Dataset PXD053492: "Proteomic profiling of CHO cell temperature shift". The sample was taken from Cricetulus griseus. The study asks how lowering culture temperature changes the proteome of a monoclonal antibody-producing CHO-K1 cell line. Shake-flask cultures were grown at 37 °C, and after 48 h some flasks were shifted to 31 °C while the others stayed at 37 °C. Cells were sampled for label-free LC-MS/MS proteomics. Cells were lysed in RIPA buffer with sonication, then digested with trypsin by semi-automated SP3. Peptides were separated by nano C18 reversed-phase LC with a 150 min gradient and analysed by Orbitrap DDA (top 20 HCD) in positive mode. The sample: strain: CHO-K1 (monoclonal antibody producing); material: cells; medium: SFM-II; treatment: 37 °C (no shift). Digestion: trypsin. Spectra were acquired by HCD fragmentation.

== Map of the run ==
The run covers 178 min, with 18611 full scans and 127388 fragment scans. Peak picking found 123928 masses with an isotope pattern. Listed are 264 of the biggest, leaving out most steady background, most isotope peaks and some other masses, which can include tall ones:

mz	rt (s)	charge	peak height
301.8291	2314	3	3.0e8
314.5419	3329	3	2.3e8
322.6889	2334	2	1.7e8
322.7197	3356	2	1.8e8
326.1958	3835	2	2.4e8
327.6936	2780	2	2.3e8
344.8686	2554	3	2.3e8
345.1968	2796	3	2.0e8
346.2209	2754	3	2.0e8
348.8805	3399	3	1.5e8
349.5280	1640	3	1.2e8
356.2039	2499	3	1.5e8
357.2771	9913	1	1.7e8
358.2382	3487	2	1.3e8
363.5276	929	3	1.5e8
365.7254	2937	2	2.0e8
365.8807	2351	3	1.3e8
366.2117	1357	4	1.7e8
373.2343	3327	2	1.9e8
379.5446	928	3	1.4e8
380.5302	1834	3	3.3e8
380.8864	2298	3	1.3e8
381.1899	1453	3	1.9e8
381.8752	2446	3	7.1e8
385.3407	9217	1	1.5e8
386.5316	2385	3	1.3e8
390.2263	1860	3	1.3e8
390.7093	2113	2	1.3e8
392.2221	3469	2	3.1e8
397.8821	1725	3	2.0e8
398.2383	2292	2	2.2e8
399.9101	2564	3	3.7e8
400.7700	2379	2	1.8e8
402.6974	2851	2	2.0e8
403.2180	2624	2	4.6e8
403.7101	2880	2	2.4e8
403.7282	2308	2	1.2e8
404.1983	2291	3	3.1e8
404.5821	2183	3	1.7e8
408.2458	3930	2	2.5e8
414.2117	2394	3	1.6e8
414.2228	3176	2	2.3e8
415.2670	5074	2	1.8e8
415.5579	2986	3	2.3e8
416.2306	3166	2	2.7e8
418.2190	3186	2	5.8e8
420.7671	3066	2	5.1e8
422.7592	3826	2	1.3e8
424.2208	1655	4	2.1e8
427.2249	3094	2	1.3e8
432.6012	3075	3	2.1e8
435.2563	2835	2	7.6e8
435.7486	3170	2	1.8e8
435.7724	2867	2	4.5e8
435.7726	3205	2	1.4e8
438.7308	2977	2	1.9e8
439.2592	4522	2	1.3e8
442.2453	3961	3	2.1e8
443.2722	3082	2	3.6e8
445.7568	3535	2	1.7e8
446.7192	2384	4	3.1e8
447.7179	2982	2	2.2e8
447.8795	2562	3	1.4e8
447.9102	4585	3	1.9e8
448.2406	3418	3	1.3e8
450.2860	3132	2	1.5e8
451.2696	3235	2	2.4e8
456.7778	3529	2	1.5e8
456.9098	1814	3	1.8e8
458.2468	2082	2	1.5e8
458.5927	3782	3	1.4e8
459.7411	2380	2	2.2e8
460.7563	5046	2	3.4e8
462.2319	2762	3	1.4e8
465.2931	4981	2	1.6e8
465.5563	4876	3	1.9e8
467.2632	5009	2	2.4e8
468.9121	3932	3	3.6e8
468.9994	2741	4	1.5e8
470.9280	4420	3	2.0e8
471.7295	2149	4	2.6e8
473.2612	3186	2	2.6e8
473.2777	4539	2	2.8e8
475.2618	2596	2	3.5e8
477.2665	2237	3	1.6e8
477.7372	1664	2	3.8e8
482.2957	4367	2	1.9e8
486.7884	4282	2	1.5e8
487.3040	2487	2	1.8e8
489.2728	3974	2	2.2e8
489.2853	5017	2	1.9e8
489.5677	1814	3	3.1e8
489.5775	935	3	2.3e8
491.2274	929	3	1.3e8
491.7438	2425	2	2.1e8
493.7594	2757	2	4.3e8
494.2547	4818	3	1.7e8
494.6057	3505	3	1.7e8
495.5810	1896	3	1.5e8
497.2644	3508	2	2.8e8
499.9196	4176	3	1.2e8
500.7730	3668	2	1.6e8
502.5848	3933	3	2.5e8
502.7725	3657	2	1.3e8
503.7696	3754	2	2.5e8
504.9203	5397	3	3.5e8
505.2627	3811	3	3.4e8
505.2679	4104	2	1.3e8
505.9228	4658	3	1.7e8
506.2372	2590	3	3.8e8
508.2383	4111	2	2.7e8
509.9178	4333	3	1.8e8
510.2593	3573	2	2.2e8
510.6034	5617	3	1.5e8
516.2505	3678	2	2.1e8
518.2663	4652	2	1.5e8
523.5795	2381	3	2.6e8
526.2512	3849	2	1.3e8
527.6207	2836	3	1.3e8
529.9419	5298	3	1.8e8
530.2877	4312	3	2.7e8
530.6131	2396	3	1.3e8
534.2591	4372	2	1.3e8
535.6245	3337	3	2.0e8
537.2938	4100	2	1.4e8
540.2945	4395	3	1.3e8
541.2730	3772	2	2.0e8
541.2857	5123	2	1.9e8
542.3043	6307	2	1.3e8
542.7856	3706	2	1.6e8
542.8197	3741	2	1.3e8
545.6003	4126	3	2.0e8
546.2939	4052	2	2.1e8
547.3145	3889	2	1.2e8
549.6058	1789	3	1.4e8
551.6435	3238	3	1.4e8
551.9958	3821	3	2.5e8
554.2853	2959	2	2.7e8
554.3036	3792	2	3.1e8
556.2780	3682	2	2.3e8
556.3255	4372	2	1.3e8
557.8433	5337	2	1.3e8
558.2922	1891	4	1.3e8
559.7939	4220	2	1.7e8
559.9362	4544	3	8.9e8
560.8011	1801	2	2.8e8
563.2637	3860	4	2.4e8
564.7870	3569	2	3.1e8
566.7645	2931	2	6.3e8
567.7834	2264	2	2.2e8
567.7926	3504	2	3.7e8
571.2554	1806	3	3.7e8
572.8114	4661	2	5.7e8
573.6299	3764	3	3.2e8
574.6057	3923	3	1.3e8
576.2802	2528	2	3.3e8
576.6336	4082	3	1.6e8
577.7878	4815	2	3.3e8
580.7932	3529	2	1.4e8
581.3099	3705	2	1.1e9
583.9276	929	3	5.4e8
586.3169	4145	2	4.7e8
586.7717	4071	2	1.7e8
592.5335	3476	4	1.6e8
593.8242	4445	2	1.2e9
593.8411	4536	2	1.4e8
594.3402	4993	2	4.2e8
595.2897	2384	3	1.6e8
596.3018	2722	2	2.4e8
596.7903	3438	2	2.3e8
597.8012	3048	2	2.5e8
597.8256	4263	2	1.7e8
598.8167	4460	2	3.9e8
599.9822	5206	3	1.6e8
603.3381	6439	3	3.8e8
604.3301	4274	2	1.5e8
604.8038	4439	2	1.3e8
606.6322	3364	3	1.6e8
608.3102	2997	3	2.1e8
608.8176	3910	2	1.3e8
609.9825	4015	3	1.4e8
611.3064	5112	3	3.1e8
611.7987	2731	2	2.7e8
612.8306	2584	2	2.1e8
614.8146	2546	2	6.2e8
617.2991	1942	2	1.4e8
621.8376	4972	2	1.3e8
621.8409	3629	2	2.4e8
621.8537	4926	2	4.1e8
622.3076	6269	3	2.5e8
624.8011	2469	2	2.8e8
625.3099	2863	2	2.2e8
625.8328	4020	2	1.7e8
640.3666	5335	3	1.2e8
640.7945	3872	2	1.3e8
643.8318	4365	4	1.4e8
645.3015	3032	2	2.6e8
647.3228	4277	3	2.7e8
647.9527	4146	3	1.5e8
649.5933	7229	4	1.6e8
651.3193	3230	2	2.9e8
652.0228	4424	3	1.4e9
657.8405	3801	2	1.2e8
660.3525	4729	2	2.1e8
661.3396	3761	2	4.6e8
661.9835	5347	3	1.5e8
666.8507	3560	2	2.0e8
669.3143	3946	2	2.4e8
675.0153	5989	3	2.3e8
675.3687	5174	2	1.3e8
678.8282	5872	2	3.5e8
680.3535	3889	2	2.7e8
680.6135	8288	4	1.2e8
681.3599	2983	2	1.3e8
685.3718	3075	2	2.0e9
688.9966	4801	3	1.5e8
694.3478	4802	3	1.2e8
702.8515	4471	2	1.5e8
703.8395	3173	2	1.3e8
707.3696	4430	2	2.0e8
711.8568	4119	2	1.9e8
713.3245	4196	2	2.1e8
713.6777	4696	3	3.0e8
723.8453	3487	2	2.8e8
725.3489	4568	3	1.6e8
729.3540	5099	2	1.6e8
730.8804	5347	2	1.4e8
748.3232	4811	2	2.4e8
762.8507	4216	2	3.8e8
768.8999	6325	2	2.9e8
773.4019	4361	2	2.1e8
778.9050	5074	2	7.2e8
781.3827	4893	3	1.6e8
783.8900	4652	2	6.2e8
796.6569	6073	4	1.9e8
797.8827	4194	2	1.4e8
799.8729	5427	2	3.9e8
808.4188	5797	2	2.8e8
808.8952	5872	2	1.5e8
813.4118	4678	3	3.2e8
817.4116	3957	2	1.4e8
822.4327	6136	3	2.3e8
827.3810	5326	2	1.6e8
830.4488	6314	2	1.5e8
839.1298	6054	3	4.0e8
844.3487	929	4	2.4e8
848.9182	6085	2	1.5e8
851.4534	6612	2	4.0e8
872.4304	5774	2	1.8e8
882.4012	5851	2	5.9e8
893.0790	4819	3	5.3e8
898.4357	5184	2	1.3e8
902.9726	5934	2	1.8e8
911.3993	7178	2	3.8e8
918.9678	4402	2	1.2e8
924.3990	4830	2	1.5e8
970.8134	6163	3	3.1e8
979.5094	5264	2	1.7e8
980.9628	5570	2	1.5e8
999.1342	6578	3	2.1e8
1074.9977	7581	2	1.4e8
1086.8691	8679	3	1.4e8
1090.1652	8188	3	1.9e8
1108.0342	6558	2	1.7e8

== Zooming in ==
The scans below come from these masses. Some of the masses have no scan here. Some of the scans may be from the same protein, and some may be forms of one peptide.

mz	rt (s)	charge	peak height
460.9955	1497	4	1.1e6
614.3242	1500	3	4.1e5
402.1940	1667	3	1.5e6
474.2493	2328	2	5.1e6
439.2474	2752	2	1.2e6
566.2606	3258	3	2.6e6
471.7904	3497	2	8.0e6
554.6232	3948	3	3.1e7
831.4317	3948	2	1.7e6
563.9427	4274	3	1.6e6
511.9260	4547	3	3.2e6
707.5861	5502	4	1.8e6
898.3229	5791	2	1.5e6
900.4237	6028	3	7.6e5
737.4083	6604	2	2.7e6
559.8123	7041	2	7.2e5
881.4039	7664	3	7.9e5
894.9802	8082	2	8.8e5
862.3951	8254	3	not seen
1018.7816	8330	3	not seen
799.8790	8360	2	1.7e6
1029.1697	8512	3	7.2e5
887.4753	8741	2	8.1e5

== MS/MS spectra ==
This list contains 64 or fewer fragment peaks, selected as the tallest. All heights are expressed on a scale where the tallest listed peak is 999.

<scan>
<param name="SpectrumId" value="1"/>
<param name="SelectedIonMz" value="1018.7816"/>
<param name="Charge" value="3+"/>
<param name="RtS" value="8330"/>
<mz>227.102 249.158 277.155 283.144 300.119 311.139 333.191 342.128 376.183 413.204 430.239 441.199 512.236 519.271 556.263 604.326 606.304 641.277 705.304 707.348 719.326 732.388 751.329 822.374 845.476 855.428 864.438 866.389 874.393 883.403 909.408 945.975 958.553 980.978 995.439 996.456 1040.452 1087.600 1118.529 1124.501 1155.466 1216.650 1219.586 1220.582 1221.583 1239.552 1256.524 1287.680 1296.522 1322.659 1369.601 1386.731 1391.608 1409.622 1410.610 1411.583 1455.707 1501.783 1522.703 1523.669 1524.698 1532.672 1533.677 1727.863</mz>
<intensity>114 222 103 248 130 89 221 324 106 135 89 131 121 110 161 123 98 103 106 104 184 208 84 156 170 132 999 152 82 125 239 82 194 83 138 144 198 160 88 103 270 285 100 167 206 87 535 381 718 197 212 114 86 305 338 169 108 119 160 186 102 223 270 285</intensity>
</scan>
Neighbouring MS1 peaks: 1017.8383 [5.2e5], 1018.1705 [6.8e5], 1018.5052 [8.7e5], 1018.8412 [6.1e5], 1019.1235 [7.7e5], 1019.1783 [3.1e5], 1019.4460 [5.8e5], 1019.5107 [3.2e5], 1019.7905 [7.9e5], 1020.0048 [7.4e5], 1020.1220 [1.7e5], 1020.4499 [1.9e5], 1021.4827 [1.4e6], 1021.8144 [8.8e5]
Peaks accounted for: 333.191 (y2 +WK), 519.271 (y3 +W), 606.304 (y4 +S), 707.348 (y5 +T), 822.374 (y6 +D), 909.408 (y7 +S), 1040.452 (y8 +M), 1155.466 (y9 +D), 1256.524 (y10 +T), 1369.601 (y11 +I), 1532.672 (y12 +Y), 556.263 (b5), 719.326 (b6 +Y), 866.389 (b7 +F), 995.439 (b8 +E), 1296.522 (b11 +EGD), 1409.622 (b12 +I), 1522.703 (b13 +I), 1391.608 (b12-H2O), 342.128 (PDE internal), 1533.677 (y12 isotope)
Putative peptide: TPDELYFEEGDIIYITDMSDTSWWK (fairly high)
Likely also present: FYPEDVAEELIQDITQK (2+, m/z 1019.50): 311.139 (b2), 604.326 (y5), 732.388 (y6), 751.329 (b6), 845.476 (y7), 958.553 (y8), 1087.600 (y9), 1287.680 (y11), 1501.783 (y13), 1727.863 (y15)

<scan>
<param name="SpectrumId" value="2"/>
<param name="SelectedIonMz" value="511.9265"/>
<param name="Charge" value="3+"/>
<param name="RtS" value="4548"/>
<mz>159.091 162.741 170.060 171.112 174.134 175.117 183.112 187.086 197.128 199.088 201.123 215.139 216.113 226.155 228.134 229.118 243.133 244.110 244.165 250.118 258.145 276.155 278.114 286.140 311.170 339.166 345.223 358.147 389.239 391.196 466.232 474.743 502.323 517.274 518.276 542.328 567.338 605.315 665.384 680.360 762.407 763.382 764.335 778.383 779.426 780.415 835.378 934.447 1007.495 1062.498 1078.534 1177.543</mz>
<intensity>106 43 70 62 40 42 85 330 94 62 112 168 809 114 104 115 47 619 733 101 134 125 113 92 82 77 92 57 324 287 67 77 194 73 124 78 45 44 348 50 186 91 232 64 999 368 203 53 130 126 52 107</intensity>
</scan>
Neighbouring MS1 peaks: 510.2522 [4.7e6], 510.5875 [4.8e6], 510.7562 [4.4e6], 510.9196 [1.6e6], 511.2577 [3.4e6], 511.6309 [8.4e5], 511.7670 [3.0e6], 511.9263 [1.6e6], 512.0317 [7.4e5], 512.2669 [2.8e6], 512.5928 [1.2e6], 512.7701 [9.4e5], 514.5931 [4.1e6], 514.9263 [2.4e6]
Peaks accounted for: 244.165 (y2 +PK), 1007.495 (y8), 1078.534 (y9 +A), 229.118 (b2 +ID), 286.140 (b3 +G), 1062.498 (b10), 226.155 (y2-H2O), 778.383 (y6-NH3), 339.166 (b4-H2O), 201.123 (a2), 258.145 (a3), 159.091 (imm W)
Putative peptide: IDGAVAPDHWLDPK (fairly high)

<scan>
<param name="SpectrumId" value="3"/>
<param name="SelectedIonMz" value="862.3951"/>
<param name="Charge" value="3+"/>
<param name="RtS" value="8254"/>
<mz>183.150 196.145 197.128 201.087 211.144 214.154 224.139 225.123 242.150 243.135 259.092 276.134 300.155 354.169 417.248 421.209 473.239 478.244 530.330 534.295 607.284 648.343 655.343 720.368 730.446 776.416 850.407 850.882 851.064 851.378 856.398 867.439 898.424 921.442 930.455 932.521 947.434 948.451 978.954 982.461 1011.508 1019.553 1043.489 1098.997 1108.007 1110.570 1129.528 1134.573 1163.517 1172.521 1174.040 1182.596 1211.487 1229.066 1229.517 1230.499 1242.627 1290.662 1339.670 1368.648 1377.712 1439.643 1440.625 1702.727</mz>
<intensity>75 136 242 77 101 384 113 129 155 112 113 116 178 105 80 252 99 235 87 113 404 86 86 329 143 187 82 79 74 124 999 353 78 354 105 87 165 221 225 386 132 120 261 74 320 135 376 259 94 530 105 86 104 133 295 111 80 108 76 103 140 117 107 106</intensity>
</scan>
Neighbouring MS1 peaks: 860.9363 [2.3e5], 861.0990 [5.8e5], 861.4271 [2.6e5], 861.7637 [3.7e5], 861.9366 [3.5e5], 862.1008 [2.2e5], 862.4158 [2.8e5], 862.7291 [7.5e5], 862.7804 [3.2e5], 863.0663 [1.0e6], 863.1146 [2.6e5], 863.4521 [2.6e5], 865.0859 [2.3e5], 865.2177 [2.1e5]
Peaks accounted for: 478.244 (y4), 607.284 (y5 +E), 720.368 (y6 +I), 867.439 (y7 +F), 982.461 (y8 +D), 1129.528 (y9 +F), 1242.627 (y10 +L), 1339.670 (y11 +P), 921.442 (y16^2+), 978.954 (y17^2+ +D), 1043.489 (y18^2+ +E), 1108.007 (y19^2+ +E), 1172.521 (y20^2+ +E), 1229.066 (y21^2+ +L), 242.150 (b2 +QL), 850.407 (y7-NH3), 1098.997 (y19-H2O^2+), 1163.517 (y20-H2O^2+), 224.139 (b2-H2O), 225.123 (b2-NH3), 354.169 (b3-NH3), 1439.643 (b13-NH3), 850.882 (b15-H2O^2+), 851.378 (b15-NH3^2+), 214.154 (a2), 856.398 (p-H2O^3+), 183.150 (PL-CO internal), 211.144 (PL internal), 243.135 (LE internal), 259.092 (EE internal), 473.239 (PLFD internal)
Putative peptide: QLEEEDGSRDSPLFDFIESCLR (high)

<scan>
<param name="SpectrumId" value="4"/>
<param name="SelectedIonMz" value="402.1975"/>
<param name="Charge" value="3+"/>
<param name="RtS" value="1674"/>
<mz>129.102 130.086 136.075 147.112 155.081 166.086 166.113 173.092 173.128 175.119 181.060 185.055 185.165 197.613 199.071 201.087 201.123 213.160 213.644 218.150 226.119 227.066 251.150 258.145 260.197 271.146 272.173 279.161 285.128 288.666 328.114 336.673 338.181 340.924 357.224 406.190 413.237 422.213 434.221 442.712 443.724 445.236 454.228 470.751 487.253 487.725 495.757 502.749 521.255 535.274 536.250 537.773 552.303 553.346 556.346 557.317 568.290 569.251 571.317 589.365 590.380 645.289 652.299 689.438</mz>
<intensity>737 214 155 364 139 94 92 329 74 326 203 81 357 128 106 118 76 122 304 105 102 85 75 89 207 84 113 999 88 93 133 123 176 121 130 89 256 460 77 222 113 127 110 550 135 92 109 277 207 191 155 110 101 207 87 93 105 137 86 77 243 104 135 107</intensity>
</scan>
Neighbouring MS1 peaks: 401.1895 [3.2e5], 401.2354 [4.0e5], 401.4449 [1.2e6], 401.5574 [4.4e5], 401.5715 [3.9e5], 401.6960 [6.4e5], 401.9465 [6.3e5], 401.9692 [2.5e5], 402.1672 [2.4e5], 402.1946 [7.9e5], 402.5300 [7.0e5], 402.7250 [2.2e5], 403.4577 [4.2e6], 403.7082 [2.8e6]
Peaks accounted for: none made
Putative peptide: not identified

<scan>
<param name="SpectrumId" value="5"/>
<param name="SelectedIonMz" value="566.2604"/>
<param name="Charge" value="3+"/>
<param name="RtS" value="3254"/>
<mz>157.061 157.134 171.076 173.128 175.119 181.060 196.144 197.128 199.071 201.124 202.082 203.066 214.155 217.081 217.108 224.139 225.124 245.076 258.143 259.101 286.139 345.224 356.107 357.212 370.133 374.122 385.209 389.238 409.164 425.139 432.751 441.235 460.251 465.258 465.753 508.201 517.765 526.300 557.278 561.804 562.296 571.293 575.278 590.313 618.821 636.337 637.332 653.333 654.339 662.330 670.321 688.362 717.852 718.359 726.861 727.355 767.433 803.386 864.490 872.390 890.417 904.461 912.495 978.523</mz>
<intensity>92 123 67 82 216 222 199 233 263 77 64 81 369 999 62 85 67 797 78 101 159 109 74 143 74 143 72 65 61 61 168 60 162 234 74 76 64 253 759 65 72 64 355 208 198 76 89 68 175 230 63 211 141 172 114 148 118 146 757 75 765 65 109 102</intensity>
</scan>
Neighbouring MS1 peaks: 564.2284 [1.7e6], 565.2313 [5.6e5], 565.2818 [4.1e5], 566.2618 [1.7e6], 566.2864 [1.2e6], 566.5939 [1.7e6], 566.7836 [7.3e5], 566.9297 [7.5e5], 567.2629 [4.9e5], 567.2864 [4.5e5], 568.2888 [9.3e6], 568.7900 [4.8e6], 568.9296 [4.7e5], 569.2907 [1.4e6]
Peaks accounted for: 389.238 (y3 +LEK), 526.300 (y4 +H), 767.433 (y6 +LQ), 864.490 (y7 +P), 432.751 (y7^2+), 978.523 (y8 +N), 561.804 (y10^2+ +GS), 590.313 (y11^2+ +G), 618.821 (y12^2+ +G), 662.330 (y13^2+ +S), 726.861 (y14^2+ +E), 245.076 (b2 +DE), 374.122 (b3 +E), 258.143 (y2-H2O), 636.337 (y5-H2O), 637.332 (y5-NH3), 653.333 (y13-H2O^2+), 717.852 (y14-H2O^2+), 356.107 (b3-H2O), 217.081 (a2), 202.082 (SN internal), 718.359 (y14-H2O^2+ isotope)
Putative peptide: DEESGGGSNPLQHLEK (high)

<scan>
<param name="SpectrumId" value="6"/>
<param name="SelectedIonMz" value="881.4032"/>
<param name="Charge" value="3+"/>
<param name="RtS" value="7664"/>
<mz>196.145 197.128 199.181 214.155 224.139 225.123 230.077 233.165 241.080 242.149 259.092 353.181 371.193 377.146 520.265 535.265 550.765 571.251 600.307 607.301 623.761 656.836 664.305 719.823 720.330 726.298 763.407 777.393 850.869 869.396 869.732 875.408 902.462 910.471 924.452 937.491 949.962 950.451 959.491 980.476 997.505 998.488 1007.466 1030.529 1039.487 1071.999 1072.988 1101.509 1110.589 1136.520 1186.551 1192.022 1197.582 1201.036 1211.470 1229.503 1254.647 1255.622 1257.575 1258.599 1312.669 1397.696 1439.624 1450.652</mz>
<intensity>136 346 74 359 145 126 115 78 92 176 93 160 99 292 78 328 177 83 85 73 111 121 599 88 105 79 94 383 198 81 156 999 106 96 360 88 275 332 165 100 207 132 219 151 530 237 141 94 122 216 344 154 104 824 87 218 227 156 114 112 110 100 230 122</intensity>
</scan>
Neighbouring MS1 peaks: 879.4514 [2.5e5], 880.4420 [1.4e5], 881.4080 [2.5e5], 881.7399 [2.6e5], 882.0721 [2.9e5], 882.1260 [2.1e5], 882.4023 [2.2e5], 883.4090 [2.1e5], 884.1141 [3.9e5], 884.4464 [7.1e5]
Compared with scan 3, the neutral mass is about 57.02 Da heavier. Recurring here: scan 3's b2. Moved by the same mass: scan 3's y4 to 535.265, y5 to 664.305, y6 to 777.393, y7 to 924.452, y8 to 1039.487.
Peaks accounted for: 535.265 (y4), 664.305 (y5 +E), 777.393 (y6 +I), 924.452 (y7 +F), 1039.487 (y8 +D), 1186.551 (y9 +F), 949.962 (y16^2+), 1007.466 (y17^2+ +D), 1071.999 (y18^2+ +E), 1136.520 (y19^2+ +E), 1201.036 (y20^2+ +E), 1257.575 (y21^2+ +L), 242.149 (b2 +QL), 371.193 (b3 +E), 623.761 (b11^2+), 1192.022 (y20-H2O^2+), 224.139 (b2-H2O), 225.123 (b2-NH3), 353.181 (b3-H2O), 726.298 (b6-H2O), 1229.503 (b11-NH3), 1439.624 (b13-NH3), 719.823 (b13-H2O^2+), 850.869 (b15-H2O^2+), 214.155 (a2), 875.408 (p-H2O^3+), 241.080 (EE-H2O internal), 259.092 (EE internal), 720.330 (b13-H2O^2+ isotope)
Putative peptide: QLEEEDGSRDSPLFDFIESC[Carbamidomethyl]LR (high)

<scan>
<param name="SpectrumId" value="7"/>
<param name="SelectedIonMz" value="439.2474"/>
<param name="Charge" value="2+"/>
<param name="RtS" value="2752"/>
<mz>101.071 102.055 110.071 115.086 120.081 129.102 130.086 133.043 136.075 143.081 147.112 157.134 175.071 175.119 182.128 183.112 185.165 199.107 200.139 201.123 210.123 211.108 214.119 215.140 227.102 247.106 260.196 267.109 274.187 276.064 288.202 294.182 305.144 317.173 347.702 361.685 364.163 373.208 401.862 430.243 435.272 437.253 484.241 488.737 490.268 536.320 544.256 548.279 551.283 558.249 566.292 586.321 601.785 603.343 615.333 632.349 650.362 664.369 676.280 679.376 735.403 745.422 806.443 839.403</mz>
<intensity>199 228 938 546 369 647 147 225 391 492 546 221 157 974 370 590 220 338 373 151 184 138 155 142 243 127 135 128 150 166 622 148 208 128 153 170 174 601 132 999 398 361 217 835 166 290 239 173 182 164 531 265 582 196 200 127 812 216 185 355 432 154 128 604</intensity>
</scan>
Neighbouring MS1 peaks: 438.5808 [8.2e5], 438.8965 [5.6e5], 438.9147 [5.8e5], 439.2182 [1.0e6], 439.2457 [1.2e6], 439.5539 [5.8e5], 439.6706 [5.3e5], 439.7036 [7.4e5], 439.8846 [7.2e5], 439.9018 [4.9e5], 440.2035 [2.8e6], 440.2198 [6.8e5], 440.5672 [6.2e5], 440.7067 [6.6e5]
Peaks accounted for: 175.119 (y1 +R), 288.202 (y2 +I), 435.272 (y3 +F), 536.320 (y4 +T), 650.362 (y5 +N), 632.349 (y5-H2O), 317.173 (y5-NH3^2+), 210.123 (b2-H2O), 211.108 (b2-NH3), 101.071 (a1), 200.139 (a2), 430.243 (p-H2O^2+), 120.081 (imm F)
Putative peptide: QVNTFIR (high)
Likely also present: AAALEQFK (2+, m/z 439.24): 143.081 (b2), 147.112 (y1), 214.119 (b3), 294.182 (y2), 551.283 (y4), 664.369 (y5), 735.403 (y6), 806.443 (y7)

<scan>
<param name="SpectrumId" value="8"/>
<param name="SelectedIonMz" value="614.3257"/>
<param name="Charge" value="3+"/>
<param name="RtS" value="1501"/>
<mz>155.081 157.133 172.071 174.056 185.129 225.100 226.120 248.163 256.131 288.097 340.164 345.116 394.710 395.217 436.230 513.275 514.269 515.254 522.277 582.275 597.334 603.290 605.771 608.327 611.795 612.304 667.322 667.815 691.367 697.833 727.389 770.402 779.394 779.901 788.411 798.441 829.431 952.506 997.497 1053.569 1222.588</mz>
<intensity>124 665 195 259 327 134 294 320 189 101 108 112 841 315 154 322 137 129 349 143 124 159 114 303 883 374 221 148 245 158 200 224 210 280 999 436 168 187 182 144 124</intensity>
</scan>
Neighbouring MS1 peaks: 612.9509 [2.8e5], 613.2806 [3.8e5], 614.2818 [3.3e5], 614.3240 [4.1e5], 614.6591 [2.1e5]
Peaks accounted for: 248.163 (y2 +TK), 691.367 (y6), 788.411 (y7 +P), 394.710 (y7^2+), 522.277 (y10^2+ +PGT), 779.394 (y14^2+), 185.129 (b2 +AI), 798.441 (b7), 952.506 (b9 +PG), 1053.569 (b10 +T), 770.402 (y7-H2O), 436.230 (y8-H2O^2+), 513.275 (y10-H2O^2+), 157.133 (a2), 608.327 (p-H2O^3+), 155.081 (PG internal), 256.131 (PGT internal), 779.901 (y14^2+ isotope)
Putative peptide: AIVKQEEPGTPGKEETK (fairly high)

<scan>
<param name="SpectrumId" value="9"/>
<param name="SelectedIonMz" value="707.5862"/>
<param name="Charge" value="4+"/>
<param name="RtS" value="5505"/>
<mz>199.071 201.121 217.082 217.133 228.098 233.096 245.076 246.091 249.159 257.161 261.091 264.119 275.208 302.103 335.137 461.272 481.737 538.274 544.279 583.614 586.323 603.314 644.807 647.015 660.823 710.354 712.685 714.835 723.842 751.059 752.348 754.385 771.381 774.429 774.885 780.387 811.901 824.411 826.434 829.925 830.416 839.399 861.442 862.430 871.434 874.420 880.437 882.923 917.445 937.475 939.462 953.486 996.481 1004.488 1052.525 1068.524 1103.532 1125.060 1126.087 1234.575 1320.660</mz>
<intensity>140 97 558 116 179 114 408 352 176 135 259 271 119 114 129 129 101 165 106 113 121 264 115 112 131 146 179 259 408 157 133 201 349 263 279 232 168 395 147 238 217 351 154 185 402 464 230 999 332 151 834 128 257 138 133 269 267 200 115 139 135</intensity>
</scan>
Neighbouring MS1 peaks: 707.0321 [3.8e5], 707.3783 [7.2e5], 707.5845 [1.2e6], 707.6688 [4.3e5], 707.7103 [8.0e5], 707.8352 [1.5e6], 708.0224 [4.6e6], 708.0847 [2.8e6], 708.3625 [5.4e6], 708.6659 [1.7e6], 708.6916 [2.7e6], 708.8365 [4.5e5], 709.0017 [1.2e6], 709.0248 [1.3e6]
Peaks accounted for: 275.208 (y2 +KK), 461.272 (y4 +GE), 824.411 (y7 +YEA), 1052.525 (y9 +DL), 811.901 (y14^2+), 861.442 (y15^2+ +V), 953.486 (y17^2+ +AL), 1068.524 (y19^2+ +DD), 712.685 (y19^3+), 1125.060 (y20^2+ +L), 245.076 (b2 +DE), 302.103 (b3 +G), 1234.575 (y11-NH3), 217.082 (a2)
Putative peptide: DEGNYLDDALVKQDAQDLYEAGEKK (fairly high)

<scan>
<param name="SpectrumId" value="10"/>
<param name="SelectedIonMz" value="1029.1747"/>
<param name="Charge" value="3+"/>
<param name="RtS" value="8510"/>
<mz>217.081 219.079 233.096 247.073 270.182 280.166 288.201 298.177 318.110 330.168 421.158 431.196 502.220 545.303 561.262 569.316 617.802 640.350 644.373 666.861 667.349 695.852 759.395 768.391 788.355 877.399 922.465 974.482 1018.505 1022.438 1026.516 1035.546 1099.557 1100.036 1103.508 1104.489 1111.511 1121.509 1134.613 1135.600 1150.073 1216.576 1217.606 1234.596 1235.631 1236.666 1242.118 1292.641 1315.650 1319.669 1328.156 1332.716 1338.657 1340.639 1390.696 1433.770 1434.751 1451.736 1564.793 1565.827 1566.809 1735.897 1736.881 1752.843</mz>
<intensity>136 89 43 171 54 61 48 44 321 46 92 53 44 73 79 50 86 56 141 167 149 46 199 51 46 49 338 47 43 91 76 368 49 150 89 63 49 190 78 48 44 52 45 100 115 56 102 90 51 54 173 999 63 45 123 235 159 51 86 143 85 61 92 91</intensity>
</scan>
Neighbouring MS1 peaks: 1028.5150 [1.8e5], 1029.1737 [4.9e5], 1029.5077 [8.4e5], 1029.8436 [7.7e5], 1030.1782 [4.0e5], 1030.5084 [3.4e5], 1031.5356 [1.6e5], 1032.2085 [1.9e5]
Peaks accounted for: 288.201 (y2 +LR), 545.303 (y4 +QE), 644.373 (y5 +V), 759.395 (y6 +D), 922.465 (y7 +Y), 1035.546 (y8 +L), 1134.613 (y9 +V), 1332.716 (y11 +PT), 666.861 (y11^2+), 1433.770 (y12 +T), 1564.793 (y13 +M), 1752.843 (y15 +GM), 217.081 (b2 +SE), 330.168 (b3 +L), 1022.438 (b9), 1121.509 (b10 +V), 1234.596 (b11 +I), 1390.696 (b13 +VG), 1018.505 (y8-NH3), 974.482 (y17-NH3^2+), 1103.508 (b10-H2O), 1104.489 (b10-NH3), 1216.576 (b11-H2O), 1315.650 (b12-H2O), 233.096 (MT internal), 270.182 (IVG internal), 280.166 (PTV-H2O internal), 298.177 (PTV internal), 421.158 (GMMT internal), 431.196 (MTPT internal)
Putative peptide: SELSSNFEQVIVGMMTPTVLYDVQELR (high)

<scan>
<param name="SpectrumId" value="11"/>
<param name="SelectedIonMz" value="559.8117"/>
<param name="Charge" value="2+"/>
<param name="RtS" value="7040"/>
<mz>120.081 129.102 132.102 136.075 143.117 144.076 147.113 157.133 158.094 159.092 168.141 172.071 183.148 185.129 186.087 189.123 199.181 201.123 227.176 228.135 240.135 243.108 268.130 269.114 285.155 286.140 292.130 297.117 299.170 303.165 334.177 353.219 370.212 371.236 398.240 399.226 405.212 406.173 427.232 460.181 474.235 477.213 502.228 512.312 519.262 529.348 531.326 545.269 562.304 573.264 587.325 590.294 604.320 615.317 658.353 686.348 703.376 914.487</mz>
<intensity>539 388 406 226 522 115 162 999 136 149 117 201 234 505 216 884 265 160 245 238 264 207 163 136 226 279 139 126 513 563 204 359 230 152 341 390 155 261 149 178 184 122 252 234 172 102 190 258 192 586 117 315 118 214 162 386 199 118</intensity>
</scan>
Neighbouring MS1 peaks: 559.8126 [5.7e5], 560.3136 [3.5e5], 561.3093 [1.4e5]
Peaks accounted for: 132.102 (y1 +L), 189.123 (y2 +G), 303.165 (y3 +N), 185.129 (b2 +AL), 299.170 (b3 +N), 370.212 (b4 +A), 427.232 (b5 +G), 590.294 (b6 +Y), 703.376 (b7 +I), 285.155 (y3-H2O), 286.140 (y3-NH3), 398.240 (y4-H2O), 399.226 (y4-NH3), 512.312 (y5-NH3), 573.264 (b6-NH3), 686.348 (b7-NH3), 157.133 (a2), 144.076 (NG-CO internal), 158.094 (NA-CO internal), 172.071 (NG internal), 186.087 (NA internal), 199.181 (IL-CO internal), 227.176 (IL internal), 228.135 (LN internal), 243.108 (NAG internal), 292.130 (AGY internal), 334.177 (GYI internal), 405.212 (AGYI internal), 406.173 (NAGY internal), 136.075 (imm Y)
Putative peptide: ALNAGYILNGL (high)

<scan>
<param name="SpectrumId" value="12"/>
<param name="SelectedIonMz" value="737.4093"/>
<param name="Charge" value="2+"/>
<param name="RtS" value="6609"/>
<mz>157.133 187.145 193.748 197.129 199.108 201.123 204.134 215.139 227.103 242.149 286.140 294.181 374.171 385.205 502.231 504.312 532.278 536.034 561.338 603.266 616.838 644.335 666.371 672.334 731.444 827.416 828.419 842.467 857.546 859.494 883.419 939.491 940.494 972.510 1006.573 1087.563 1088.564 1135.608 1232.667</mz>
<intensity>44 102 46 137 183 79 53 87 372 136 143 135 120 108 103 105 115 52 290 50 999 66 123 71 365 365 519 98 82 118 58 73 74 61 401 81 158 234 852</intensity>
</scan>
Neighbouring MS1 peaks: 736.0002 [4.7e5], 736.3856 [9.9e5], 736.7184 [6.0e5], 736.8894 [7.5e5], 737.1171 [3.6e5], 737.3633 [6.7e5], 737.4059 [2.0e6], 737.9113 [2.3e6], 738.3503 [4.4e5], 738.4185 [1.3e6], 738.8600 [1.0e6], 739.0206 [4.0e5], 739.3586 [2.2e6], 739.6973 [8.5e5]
Peaks accounted for: 294.181 (y2 +FK), 504.312 (y4 +PL), 561.338 (y5 +G), 731.444 (y7 +GL), 859.494 (y8 +Q), 1006.573 (y9 +F), 1135.608 (y10 +E), 1232.667 (y11 +P), 616.838 (y11^2+), 666.371 (y12^2+ +V), 242.149 (b3 +AAV), 842.467 (y8-NH3), 197.129 (VP internal), 199.108 (PE-CO internal), 227.103 (PE internal), 374.171 (PEF internal), 502.231 (PEFQ internal), 672.334 (PEFQGL internal)
Putative peptide: AAVPEFQGLGPLFK (high)

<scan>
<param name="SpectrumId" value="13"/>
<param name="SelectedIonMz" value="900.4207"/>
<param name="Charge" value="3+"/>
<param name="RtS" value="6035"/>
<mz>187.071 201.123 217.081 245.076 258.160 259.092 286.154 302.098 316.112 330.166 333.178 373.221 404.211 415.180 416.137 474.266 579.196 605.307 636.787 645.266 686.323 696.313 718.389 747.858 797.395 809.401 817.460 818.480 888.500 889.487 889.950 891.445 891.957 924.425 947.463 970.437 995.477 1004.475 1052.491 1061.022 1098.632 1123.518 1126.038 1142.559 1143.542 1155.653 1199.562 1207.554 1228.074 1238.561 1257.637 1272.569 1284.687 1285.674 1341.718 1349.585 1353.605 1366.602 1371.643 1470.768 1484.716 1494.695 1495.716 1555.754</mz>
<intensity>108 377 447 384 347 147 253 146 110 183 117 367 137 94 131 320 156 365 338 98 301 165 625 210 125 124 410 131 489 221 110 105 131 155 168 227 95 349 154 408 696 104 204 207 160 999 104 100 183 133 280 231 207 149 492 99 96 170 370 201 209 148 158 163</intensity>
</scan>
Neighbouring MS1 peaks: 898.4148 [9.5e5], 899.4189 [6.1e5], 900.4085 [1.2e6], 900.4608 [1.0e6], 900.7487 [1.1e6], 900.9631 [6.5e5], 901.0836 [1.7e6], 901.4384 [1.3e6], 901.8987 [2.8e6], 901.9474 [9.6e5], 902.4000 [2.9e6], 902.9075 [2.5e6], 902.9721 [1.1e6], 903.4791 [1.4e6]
Against scan 9, this peptide measures about 128.08 Da lighter. Recurring here: scan 9's b2 and b3. Shifted by that mass, divided by the ion's charge: that scan's y14^2+ to 747.858 (y13^2+ here), y15^2+ to 797.395 (y14^2+ here), y19^2+ to 1004.475 (y18^2+ here), y20^2+ to 1061.022 (y19^2+ here).
Peaks accounted for: 333.178 (y3 +GEK), 404.211 (y4 +A), 696.313 (y6 +YE), 809.401 (y7 +L), 924.425 (y8 +D), 1052.491 (y9 +Q), 1123.518 (y10 +A), 1238.561 (y11 +D), 1366.602 (y12 +Q), 1494.695 (y13 +K), 747.858 (y13^2+), 797.395 (y14^2+ +V), 1004.475 (y18^2+), 1061.022 (y19^2+ +L), 1142.559 (y20^2+ +Y), 1199.562 (y21^2+ +N), 1228.074 (y22^2+ +G), 245.076 (b2 +DE), 302.098 (b3 +G), 416.137 (b4 +N), 579.196 (b5 +Y), 1349.585 (y12-NH3), 995.477 (y18-H2O^2+), 217.081 (a2), 415.180 (LDDA internal)
Putative peptide: DEGNYLDDALVKQDAQDLYEAGEK (fairly high)
Likely also present: SLEEGEGPIAVIMTPTR (2+, m/z 900.47): 201.123 (b2), 330.166 (b3), 474.266 (y4), 605.307 (y5), 645.266 (b6), 718.389 (y6), 817.460 (y7), 1098.632 (y10), 1155.653 (y11), 1284.687 (y12), 1341.718 (y13)

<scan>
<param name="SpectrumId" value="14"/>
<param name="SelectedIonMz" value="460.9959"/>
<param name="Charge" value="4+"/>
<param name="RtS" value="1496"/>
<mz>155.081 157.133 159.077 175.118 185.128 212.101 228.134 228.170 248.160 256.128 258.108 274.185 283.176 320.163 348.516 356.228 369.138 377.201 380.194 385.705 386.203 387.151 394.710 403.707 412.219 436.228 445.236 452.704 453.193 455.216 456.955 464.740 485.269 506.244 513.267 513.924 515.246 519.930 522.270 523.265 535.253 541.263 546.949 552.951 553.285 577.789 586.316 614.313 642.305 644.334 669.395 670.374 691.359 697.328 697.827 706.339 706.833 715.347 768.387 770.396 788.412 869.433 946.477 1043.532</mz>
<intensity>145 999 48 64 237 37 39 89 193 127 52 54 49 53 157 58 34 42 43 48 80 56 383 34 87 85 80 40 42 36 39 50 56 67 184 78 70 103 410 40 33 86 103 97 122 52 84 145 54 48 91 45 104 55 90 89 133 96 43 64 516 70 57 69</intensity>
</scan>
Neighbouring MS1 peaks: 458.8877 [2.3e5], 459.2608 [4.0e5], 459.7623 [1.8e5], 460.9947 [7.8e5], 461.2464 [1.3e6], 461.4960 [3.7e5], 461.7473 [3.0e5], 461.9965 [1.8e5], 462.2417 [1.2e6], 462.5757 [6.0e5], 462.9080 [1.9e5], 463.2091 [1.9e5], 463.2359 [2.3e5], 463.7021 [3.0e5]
The same neutral mass as scan 8, at another charge and at about the same time. Shared peaks include scan 8's b2, y2, y6, y7, y7^2+ and y10^2+.
Peaks accounted for: 248.160 (y2 +TK), 377.201 (y3 +E), 506.244 (y4 +E), 691.359 (y6 +GK), 788.412 (y7 +P), 394.710 (y7^2+), 445.236 (y8^2+ +T), 946.477 (y9 +G), 1043.532 (y10 +P), 522.270 (y10^2+), 348.516 (y10^3+), 715.347 (y13^2+ +QEE), 519.930 (y14^3+ +K), 552.951 (y15^3+ +V), 185.128 (b2 +AI), 669.395 (b6), 770.396 (y7-H2O), 385.705 (y7-H2O^2+), 436.228 (y8-H2O^2+), 464.740 (y9-H2O^2+), 513.267 (y10-H2O^2+), 577.789 (y11-H2O^2+), 642.305 (y12-H2O^2+), 706.339 (y13-H2O^2+), 706.833 (y13-NH3^2+), 157.133 (a2), 155.081 (PG internal), 159.077 (GT internal), 228.170 (VK internal), 256.128 (PGT internal), 258.108 (QE internal), 283.176 (PGK internal), 356.228 (VKQ internal), 369.138 (QEE-H2O internal), 386.203 (KQE internal), 387.151 (QEE internal), 412.219 (PGKE internal), 485.269 (VKQE internal), 515.246 (KQEE internal), 541.263 (PGKEE internal), 553.285 (y15^3+ isotope)
Putative peptide: AIVKQEEPGTPGKEETK (high)

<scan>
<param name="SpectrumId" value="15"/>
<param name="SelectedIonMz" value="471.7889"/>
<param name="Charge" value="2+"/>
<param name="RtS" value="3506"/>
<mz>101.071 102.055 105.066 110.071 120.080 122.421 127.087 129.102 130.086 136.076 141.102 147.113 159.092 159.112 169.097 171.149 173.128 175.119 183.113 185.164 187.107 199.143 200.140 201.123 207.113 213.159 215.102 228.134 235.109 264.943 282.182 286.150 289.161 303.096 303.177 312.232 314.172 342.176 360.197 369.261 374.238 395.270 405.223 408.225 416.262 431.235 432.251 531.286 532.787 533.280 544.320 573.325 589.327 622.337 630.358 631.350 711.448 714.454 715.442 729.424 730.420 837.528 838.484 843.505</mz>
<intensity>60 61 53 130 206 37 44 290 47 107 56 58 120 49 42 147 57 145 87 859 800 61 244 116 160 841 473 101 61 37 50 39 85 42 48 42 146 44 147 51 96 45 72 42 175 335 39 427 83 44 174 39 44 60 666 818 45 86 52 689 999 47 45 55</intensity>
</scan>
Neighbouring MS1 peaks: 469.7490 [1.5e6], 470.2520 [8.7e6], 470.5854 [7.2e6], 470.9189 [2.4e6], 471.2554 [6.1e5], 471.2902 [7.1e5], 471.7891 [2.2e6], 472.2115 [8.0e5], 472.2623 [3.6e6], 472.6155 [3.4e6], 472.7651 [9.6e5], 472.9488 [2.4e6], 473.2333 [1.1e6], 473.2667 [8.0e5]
Peaks accounted for: 175.119 (y1 +R), 289.161 (y3 +GG), 360.197 (y4 +A), 431.235 (y5 +A), 544.320 (y6 +L), 631.350 (y7 +S), 730.420 (y8 +V), 843.505 (y9 +L), 213.159 (b2 +VL), 312.232 (b3 +V), 185.164 (a2)
Putative peptide: VLVSLAAGGR (high)
Likely also present: DVVVDIQR (2+, m/z 472.26): 215.102 (b2), 303.177 (y2), 314.172 (b3), 416.262 (y3), 531.286 (y4), 630.358 (y5), 729.424 (y6)

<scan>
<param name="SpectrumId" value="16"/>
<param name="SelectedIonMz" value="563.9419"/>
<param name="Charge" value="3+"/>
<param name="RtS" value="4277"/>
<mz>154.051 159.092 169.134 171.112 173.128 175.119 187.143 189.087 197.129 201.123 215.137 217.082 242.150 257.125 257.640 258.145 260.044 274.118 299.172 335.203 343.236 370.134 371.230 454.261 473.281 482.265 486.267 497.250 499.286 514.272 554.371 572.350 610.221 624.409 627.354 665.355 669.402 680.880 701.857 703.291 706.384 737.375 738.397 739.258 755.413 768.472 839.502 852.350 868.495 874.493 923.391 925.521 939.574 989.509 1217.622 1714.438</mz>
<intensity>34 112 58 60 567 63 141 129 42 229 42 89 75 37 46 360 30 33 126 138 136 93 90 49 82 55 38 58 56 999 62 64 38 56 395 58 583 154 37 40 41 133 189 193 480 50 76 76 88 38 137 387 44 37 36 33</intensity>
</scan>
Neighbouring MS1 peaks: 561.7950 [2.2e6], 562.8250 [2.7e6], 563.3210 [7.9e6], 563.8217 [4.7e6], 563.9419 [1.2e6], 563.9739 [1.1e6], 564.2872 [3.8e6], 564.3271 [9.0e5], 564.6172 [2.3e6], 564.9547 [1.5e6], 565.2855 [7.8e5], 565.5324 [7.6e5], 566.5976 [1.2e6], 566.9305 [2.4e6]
Peaks accounted for: 874.493 (y7), 989.509 (y8 +D), 1217.622 (y10 +ID), 701.857 (y12^2+ +GQ), 737.375 (y13^2+ +A), 217.082 (b2 +SE), 258.145 (y2-H2O), 371.230 (y3-H2O), 189.087 (a2)
Putative peptide: SEAGQIDDLEKDIEK (medium)
Likely also present: SLGLQLPGGQR (2+, m/z 563.32): 175.119 (y1), 201.123 (b2), 499.286 (b5), 514.272 (y5), 627.354 (y6), 755.413 (y7), 868.495 (y8), 925.521 (y9)

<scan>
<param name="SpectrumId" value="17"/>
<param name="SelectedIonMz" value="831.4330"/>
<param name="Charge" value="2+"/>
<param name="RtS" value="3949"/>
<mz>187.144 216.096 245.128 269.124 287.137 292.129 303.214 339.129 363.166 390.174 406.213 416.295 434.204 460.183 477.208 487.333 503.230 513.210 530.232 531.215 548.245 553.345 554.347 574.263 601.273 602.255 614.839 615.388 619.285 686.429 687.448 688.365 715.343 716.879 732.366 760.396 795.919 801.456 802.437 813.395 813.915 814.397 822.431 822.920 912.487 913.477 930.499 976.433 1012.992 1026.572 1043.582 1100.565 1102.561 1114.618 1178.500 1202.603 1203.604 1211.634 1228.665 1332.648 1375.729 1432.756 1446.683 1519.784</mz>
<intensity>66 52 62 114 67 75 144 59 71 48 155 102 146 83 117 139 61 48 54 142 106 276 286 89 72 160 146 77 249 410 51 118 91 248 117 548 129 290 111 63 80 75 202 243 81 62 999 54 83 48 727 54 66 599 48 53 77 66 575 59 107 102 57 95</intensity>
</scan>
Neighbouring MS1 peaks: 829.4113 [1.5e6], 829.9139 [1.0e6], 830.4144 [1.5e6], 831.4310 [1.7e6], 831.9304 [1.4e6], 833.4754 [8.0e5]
Peaks accounted for: 303.214 (y2 +RK), 416.295 (y3 +L), 487.333 (y4 +A), 615.388 (y5 +Q), 686.429 (y6 +A), 801.456 (y7 +D), 930.499 (y8 +E), 1043.582 (y9 +I), 1114.618 (y10 +A), 1228.665 (y11 +N), 614.839 (y11^2+), 1375.729 (y12 +F), 688.365 (y12^2+), 1432.756 (y13 +G), 716.879 (y13^2+), 1519.784 (y14 +S), 760.396 (y14^2+), 795.919 (y15^2+ +A), 287.137 (b4), 434.204 (b5 +F), 548.245 (b6 +N), 619.285 (b7 +A), 732.366 (b8 +I), 976.433 (b10 +ED), 912.487 (y8-H2O), 913.477 (y8-NH3), 1211.634 (y11-NH3), 269.124 (b4-H2O), 530.232 (b6-H2O), 531.215 (b6-NH3), 601.273 (b7-H2O), 602.255 (b7-NH3), 715.343 (b8-NH3), 822.431 (p-H2O^2+), 822.920 (p-NH3^2+), 216.096 (ASG internal), 292.129 (SGF internal), 363.166 (ASGF internal), 390.174 (GFNA internal)
Putative peptide: AASGFNAIEDAQALRK (high)

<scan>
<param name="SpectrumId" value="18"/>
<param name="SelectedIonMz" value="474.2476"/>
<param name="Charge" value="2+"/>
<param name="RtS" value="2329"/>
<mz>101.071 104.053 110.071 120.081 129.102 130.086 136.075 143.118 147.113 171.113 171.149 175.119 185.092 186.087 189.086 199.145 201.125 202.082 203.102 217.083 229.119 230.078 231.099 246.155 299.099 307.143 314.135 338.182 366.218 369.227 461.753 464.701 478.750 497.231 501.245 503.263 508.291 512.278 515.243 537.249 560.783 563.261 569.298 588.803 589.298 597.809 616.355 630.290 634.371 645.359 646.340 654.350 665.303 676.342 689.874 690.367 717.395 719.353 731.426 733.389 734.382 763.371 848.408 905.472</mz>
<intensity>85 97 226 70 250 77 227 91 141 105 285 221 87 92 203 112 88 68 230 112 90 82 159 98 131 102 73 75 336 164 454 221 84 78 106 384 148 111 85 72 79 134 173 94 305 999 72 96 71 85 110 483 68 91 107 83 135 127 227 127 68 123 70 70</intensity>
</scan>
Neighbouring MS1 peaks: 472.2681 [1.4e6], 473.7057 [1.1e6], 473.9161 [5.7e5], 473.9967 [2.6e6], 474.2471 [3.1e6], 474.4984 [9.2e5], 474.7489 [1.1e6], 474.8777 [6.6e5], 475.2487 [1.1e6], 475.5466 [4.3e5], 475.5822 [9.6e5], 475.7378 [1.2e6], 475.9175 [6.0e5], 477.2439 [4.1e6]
Peaks accounted for: 147.113 (y1 +K), 307.143 (y2 +C[Carbamidomethyl]), 503.263 (y4 +PV), 616.355 (y5 +I), 717.395 (y6 +T), 231.099 (b2 +TE), 129.102 (y1-H2O), 130.086 (y1-NH3), 314.135 (b3-H2O), 203.102 (a2)
Putative peptide: TETIPVC[Carbamidomethyl]K (fairly high)

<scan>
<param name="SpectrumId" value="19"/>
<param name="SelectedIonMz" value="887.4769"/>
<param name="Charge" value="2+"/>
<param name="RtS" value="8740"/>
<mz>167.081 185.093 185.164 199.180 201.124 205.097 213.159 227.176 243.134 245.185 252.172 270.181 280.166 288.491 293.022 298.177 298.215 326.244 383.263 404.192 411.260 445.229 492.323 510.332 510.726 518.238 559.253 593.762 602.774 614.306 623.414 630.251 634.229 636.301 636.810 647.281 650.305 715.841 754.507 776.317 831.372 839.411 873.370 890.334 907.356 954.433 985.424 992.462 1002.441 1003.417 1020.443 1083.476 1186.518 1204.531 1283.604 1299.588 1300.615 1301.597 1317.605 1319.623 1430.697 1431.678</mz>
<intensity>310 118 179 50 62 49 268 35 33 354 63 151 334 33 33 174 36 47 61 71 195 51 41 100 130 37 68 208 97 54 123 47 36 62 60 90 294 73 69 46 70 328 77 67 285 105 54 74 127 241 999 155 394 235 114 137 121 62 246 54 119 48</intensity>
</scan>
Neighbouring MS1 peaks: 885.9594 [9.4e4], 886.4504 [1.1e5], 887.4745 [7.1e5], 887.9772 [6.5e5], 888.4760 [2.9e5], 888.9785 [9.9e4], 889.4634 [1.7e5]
Peaks accounted for: 245.185 (y2 +LL), 754.507 (y7), 205.097 (b2 +FG), 404.192 (b4 +AQ), 518.238 (b5 +N), 647.281 (b6 +E), 776.317 (b7 +E), 907.356 (b8 +M), 1020.443 (b9 +L), 1204.531 (b11 +PS), 1317.605 (b12 +I), 1430.697 (b13 +L), 227.176 (y2-H2O), 326.244 (y3-H2O), 630.251 (b6-NH3), 890.334 (b8-NH3), 1002.441 (b9-H2O), 1003.417 (b9-NH3), 1186.518 (b11-H2O), 1299.588 (b12-H2O), 167.081 (PS-H2O internal), 185.093 (PS internal), 185.164 (LV-CO internal), 201.124 (SI internal), 213.159 (LV internal), 280.166 (LPS-H2O internal), 298.177 (LPS internal), 411.260 (LPSI internal), 623.414 (PSILVL internal)
Putative peptide: FGAQNEEMLPSILVLL (high)

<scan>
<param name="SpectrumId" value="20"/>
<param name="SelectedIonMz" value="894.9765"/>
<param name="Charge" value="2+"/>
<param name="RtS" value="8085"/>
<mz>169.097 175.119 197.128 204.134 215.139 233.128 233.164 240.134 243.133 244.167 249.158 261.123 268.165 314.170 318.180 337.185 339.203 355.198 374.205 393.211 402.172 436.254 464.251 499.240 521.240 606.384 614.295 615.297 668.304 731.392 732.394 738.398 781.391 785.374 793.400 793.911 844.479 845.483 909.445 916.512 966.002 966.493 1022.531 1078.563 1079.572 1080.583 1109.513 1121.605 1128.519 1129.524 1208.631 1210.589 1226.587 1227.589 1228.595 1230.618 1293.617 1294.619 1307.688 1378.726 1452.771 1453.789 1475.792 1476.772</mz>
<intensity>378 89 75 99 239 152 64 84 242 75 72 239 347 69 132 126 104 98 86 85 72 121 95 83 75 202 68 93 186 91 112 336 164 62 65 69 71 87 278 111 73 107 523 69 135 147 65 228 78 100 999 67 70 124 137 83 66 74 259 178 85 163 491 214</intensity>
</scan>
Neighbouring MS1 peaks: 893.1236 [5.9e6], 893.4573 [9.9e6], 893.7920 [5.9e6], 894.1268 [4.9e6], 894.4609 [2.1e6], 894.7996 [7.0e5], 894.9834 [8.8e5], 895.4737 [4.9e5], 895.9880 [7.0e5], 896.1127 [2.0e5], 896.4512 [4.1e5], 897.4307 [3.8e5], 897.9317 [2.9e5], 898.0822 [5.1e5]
Peaks accounted for: 244.167 (y2 +PK), 521.240 (y5 +CSS), 668.304 (y6 +F), 781.391 (y7 +L), 909.445 (y8 +Q), 1022.531 (y9 +L), 1121.605 (y10 +V), 1208.631 (y11 +S), 1307.688 (y12 +V), 1378.726 (y13 +A), 1475.792 (y14 +P), 738.398 (y14^2+), 243.133 (b2 +EL), 314.170 (b3 +A), 393.211 (b4-H2O), 464.251 (b5-H2O), 215.139 (a2), 169.097 (AP internal), 240.134 (APA internal), 268.165 (PAV internal), 339.203 (APAV internal), 355.198 (PAVS internal)
Putative peptide: ELAPAVSVLQLFCSSPK (high)

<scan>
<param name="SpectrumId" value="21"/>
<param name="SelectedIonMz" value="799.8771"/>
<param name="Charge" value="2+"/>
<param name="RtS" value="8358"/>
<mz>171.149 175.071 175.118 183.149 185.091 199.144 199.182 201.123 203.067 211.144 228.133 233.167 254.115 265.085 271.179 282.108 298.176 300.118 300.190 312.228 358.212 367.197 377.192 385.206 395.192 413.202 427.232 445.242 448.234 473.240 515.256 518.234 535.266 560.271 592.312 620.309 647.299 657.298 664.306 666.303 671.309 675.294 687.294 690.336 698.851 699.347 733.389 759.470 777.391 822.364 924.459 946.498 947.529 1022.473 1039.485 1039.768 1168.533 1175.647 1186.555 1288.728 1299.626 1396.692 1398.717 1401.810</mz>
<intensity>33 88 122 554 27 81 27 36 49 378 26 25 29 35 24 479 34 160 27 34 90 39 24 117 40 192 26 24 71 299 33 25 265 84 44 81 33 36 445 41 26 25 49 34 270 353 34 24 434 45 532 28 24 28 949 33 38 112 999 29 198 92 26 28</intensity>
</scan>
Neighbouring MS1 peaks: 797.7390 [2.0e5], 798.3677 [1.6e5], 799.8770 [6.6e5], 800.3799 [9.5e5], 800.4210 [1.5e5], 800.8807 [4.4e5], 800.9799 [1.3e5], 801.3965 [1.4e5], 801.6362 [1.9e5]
Against scan 6, the neutral mass is about 1043.45 Da lighter. Shared peaks include that scan's y4, y5, y6, y7, y8 and y9.
Peaks accounted for: 175.118 (y1 +R), 448.234 (y3 +C[Carbamidomethyl]L), 535.266 (y4 +S), 664.306 (y5 +E), 777.391 (y6 +I), 924.459 (y7 +F), 1039.485 (y8 +D), 1186.555 (y9 +F), 1299.626 (y10 +L), 1396.692 (y11 +P), 698.851 (y11^2+), 203.067 (b2 +DS), 300.118 (b3 +P), 413.202 (b4 +L), 560.271 (b5 +F), 675.294 (b6 +D), 822.364 (b7 +F), 271.179 (y2-NH3), 518.234 (y4-NH3), 1168.533 (y9-H2O), 690.336 (y11-NH3^2+), 282.108 (b3-H2O), 395.192 (b4-H2O), 175.071 (a2), 385.206 (a4), 647.299 (a6), 183.149 (PL-CO internal), 185.091 (SP internal), 211.144 (PL internal), 298.176 (SPL internal), 358.212 (PLF internal), 445.242 (SPLF internal), 473.240 (PLFD internal), 620.309 (PLFDF internal), 733.389 (PLFDFI internal), 699.347 (y11^2+ isotope)
Putative peptide: DSPLFDFIESC[Carbamidomethyl]LR (high)

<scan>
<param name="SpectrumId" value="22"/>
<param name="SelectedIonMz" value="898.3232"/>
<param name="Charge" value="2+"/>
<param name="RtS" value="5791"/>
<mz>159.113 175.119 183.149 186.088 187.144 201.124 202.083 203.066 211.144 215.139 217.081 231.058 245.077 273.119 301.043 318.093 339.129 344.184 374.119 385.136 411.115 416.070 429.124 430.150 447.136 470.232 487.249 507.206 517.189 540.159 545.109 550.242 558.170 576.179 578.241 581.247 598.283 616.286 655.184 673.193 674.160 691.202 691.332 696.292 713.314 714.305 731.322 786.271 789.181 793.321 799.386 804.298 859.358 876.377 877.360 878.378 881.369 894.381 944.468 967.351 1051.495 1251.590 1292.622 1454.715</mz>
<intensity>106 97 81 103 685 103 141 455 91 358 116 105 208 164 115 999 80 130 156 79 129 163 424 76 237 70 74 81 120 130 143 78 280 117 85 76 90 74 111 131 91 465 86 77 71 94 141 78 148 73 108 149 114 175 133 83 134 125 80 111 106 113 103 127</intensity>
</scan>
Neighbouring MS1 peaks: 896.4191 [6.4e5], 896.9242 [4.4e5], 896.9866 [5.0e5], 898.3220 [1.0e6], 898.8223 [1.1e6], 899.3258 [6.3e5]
Peaks accounted for: 301.043 (y2 +S[Phospho]D), 416.070 (y3 +D), 545.109 (y4 +E), 674.160 (y5 +E), 789.181 (y6 +D), 215.139 (b2 +TL), 487.249 (b5 +SNA), 616.286 (b6 +E), 731.322 (b7 +D), 894.381 (b8 +Y), 203.066 (y2-H3PO4), 318.093 (y3-H3PO4), 447.136 (y4-H3PO4), 576.179 (y5-H3PO4), 691.202 (y6-H3PO4), 967.351 (y8-H3PO4), 598.283 (b6-H2O), 713.314 (b7-H2O), 876.377 (b8-H2O), 877.360 (b8-NH3), 187.144 (a2), 186.088 (NA internal), 201.124 (LS internal), 202.083 (SN internal), 217.081 (ED-CO internal), 245.077 (ED internal), 273.119 (SNA internal), 374.119 (DEE internal), 507.206 (DYID internal)
Putative peptide: TLSNAEDYIDEEDS[Phospho]D (high)

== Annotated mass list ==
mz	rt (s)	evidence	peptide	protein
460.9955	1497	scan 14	AIVKQEEPGTPGKEETK	Lig1
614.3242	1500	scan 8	AIVKQEEPGTPGKEETK	Lig1
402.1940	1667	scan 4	unknown	-
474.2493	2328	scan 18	TETIPVC[Carbamidomethyl]K	Lig1
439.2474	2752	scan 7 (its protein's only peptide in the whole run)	QVNTFIR	Methylcytosine dioxygenase TET (A0A061I1Y8) (rests on one peptide)
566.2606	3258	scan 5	DEESGGGSNPLQHLEK	Copg1
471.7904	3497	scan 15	VLVSLAAGGR	Anxa4
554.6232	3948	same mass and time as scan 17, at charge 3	AASGFNAIEDAQALRK	Anxa4
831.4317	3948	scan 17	AASGFNAIEDAQALRK	Anxa4
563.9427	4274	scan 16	SEAGQIDDLEKDIEK (uncertain)	Caap1, if the peptide is right
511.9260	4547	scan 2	IDGAVAPDHWLDPK	Lig1
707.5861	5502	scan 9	DEGNYLDDALVKQDAQDLYEAGEKK	Anxa4
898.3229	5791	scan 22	TLSNAEDYIDEEDS[Phospho]D	Ostf1
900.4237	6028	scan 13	DEGNYLDDALVKQDAQDLYEAGEK	Anxa4
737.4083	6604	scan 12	AAVPEFQGLGPLFK	Copg1
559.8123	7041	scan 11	ALNAGYILNGL	Copg1
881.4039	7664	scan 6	QLEEEDGSRDSPLFDFIESC[Carbamidomethyl]LR	Copg1
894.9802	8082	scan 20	ELAPAVSVLQLFCSSPK	Copg1
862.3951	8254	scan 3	QLEEEDGSRDSPLFDFIESCLR	Copg1
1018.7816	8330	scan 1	TPDELYFEEGDIIYITDMSDTSWWK	Ostf1
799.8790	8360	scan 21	DSPLFDFIESC[Carbamidomethyl]LR	Copg1
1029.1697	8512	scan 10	SELSSNFEQVIVGMMTPTVLYDVQELR	Anxa4
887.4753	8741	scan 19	FGAQNEEMLPSILVLL	Copg1

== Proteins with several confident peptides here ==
- Scans 1 and 22: 2 peptides of Osteoclast-stimulating factor 1 (Ostf1, G3ICW1). These scans cover residues 27-51 and 200-214 of its 214 residues.
- Scans 2, 8, 14 and 18: 3 peptides of DNA ligase (Lig1, A0A8C2LMD6). These scans cover residues 211-218, 254-270 and 838-851 of its 931 residues.
- Scans 3, 5, 6, 11, 12, 19, 20 and 21: 7 peptides of Coatomer subunit gamma (Copg1, G3HID3). These scans cover residues 9-24, 239-260, 284-300, 498-513, 541-551 and 618-631 of its 874 residues.
- Scans 9, 10, 13, 15 and 17: 5 peptides of Annexin (Anxa4, A0A8C2LTE8). These scans cover residues 10-25, 70-96 and 151-185 of its 319 residues.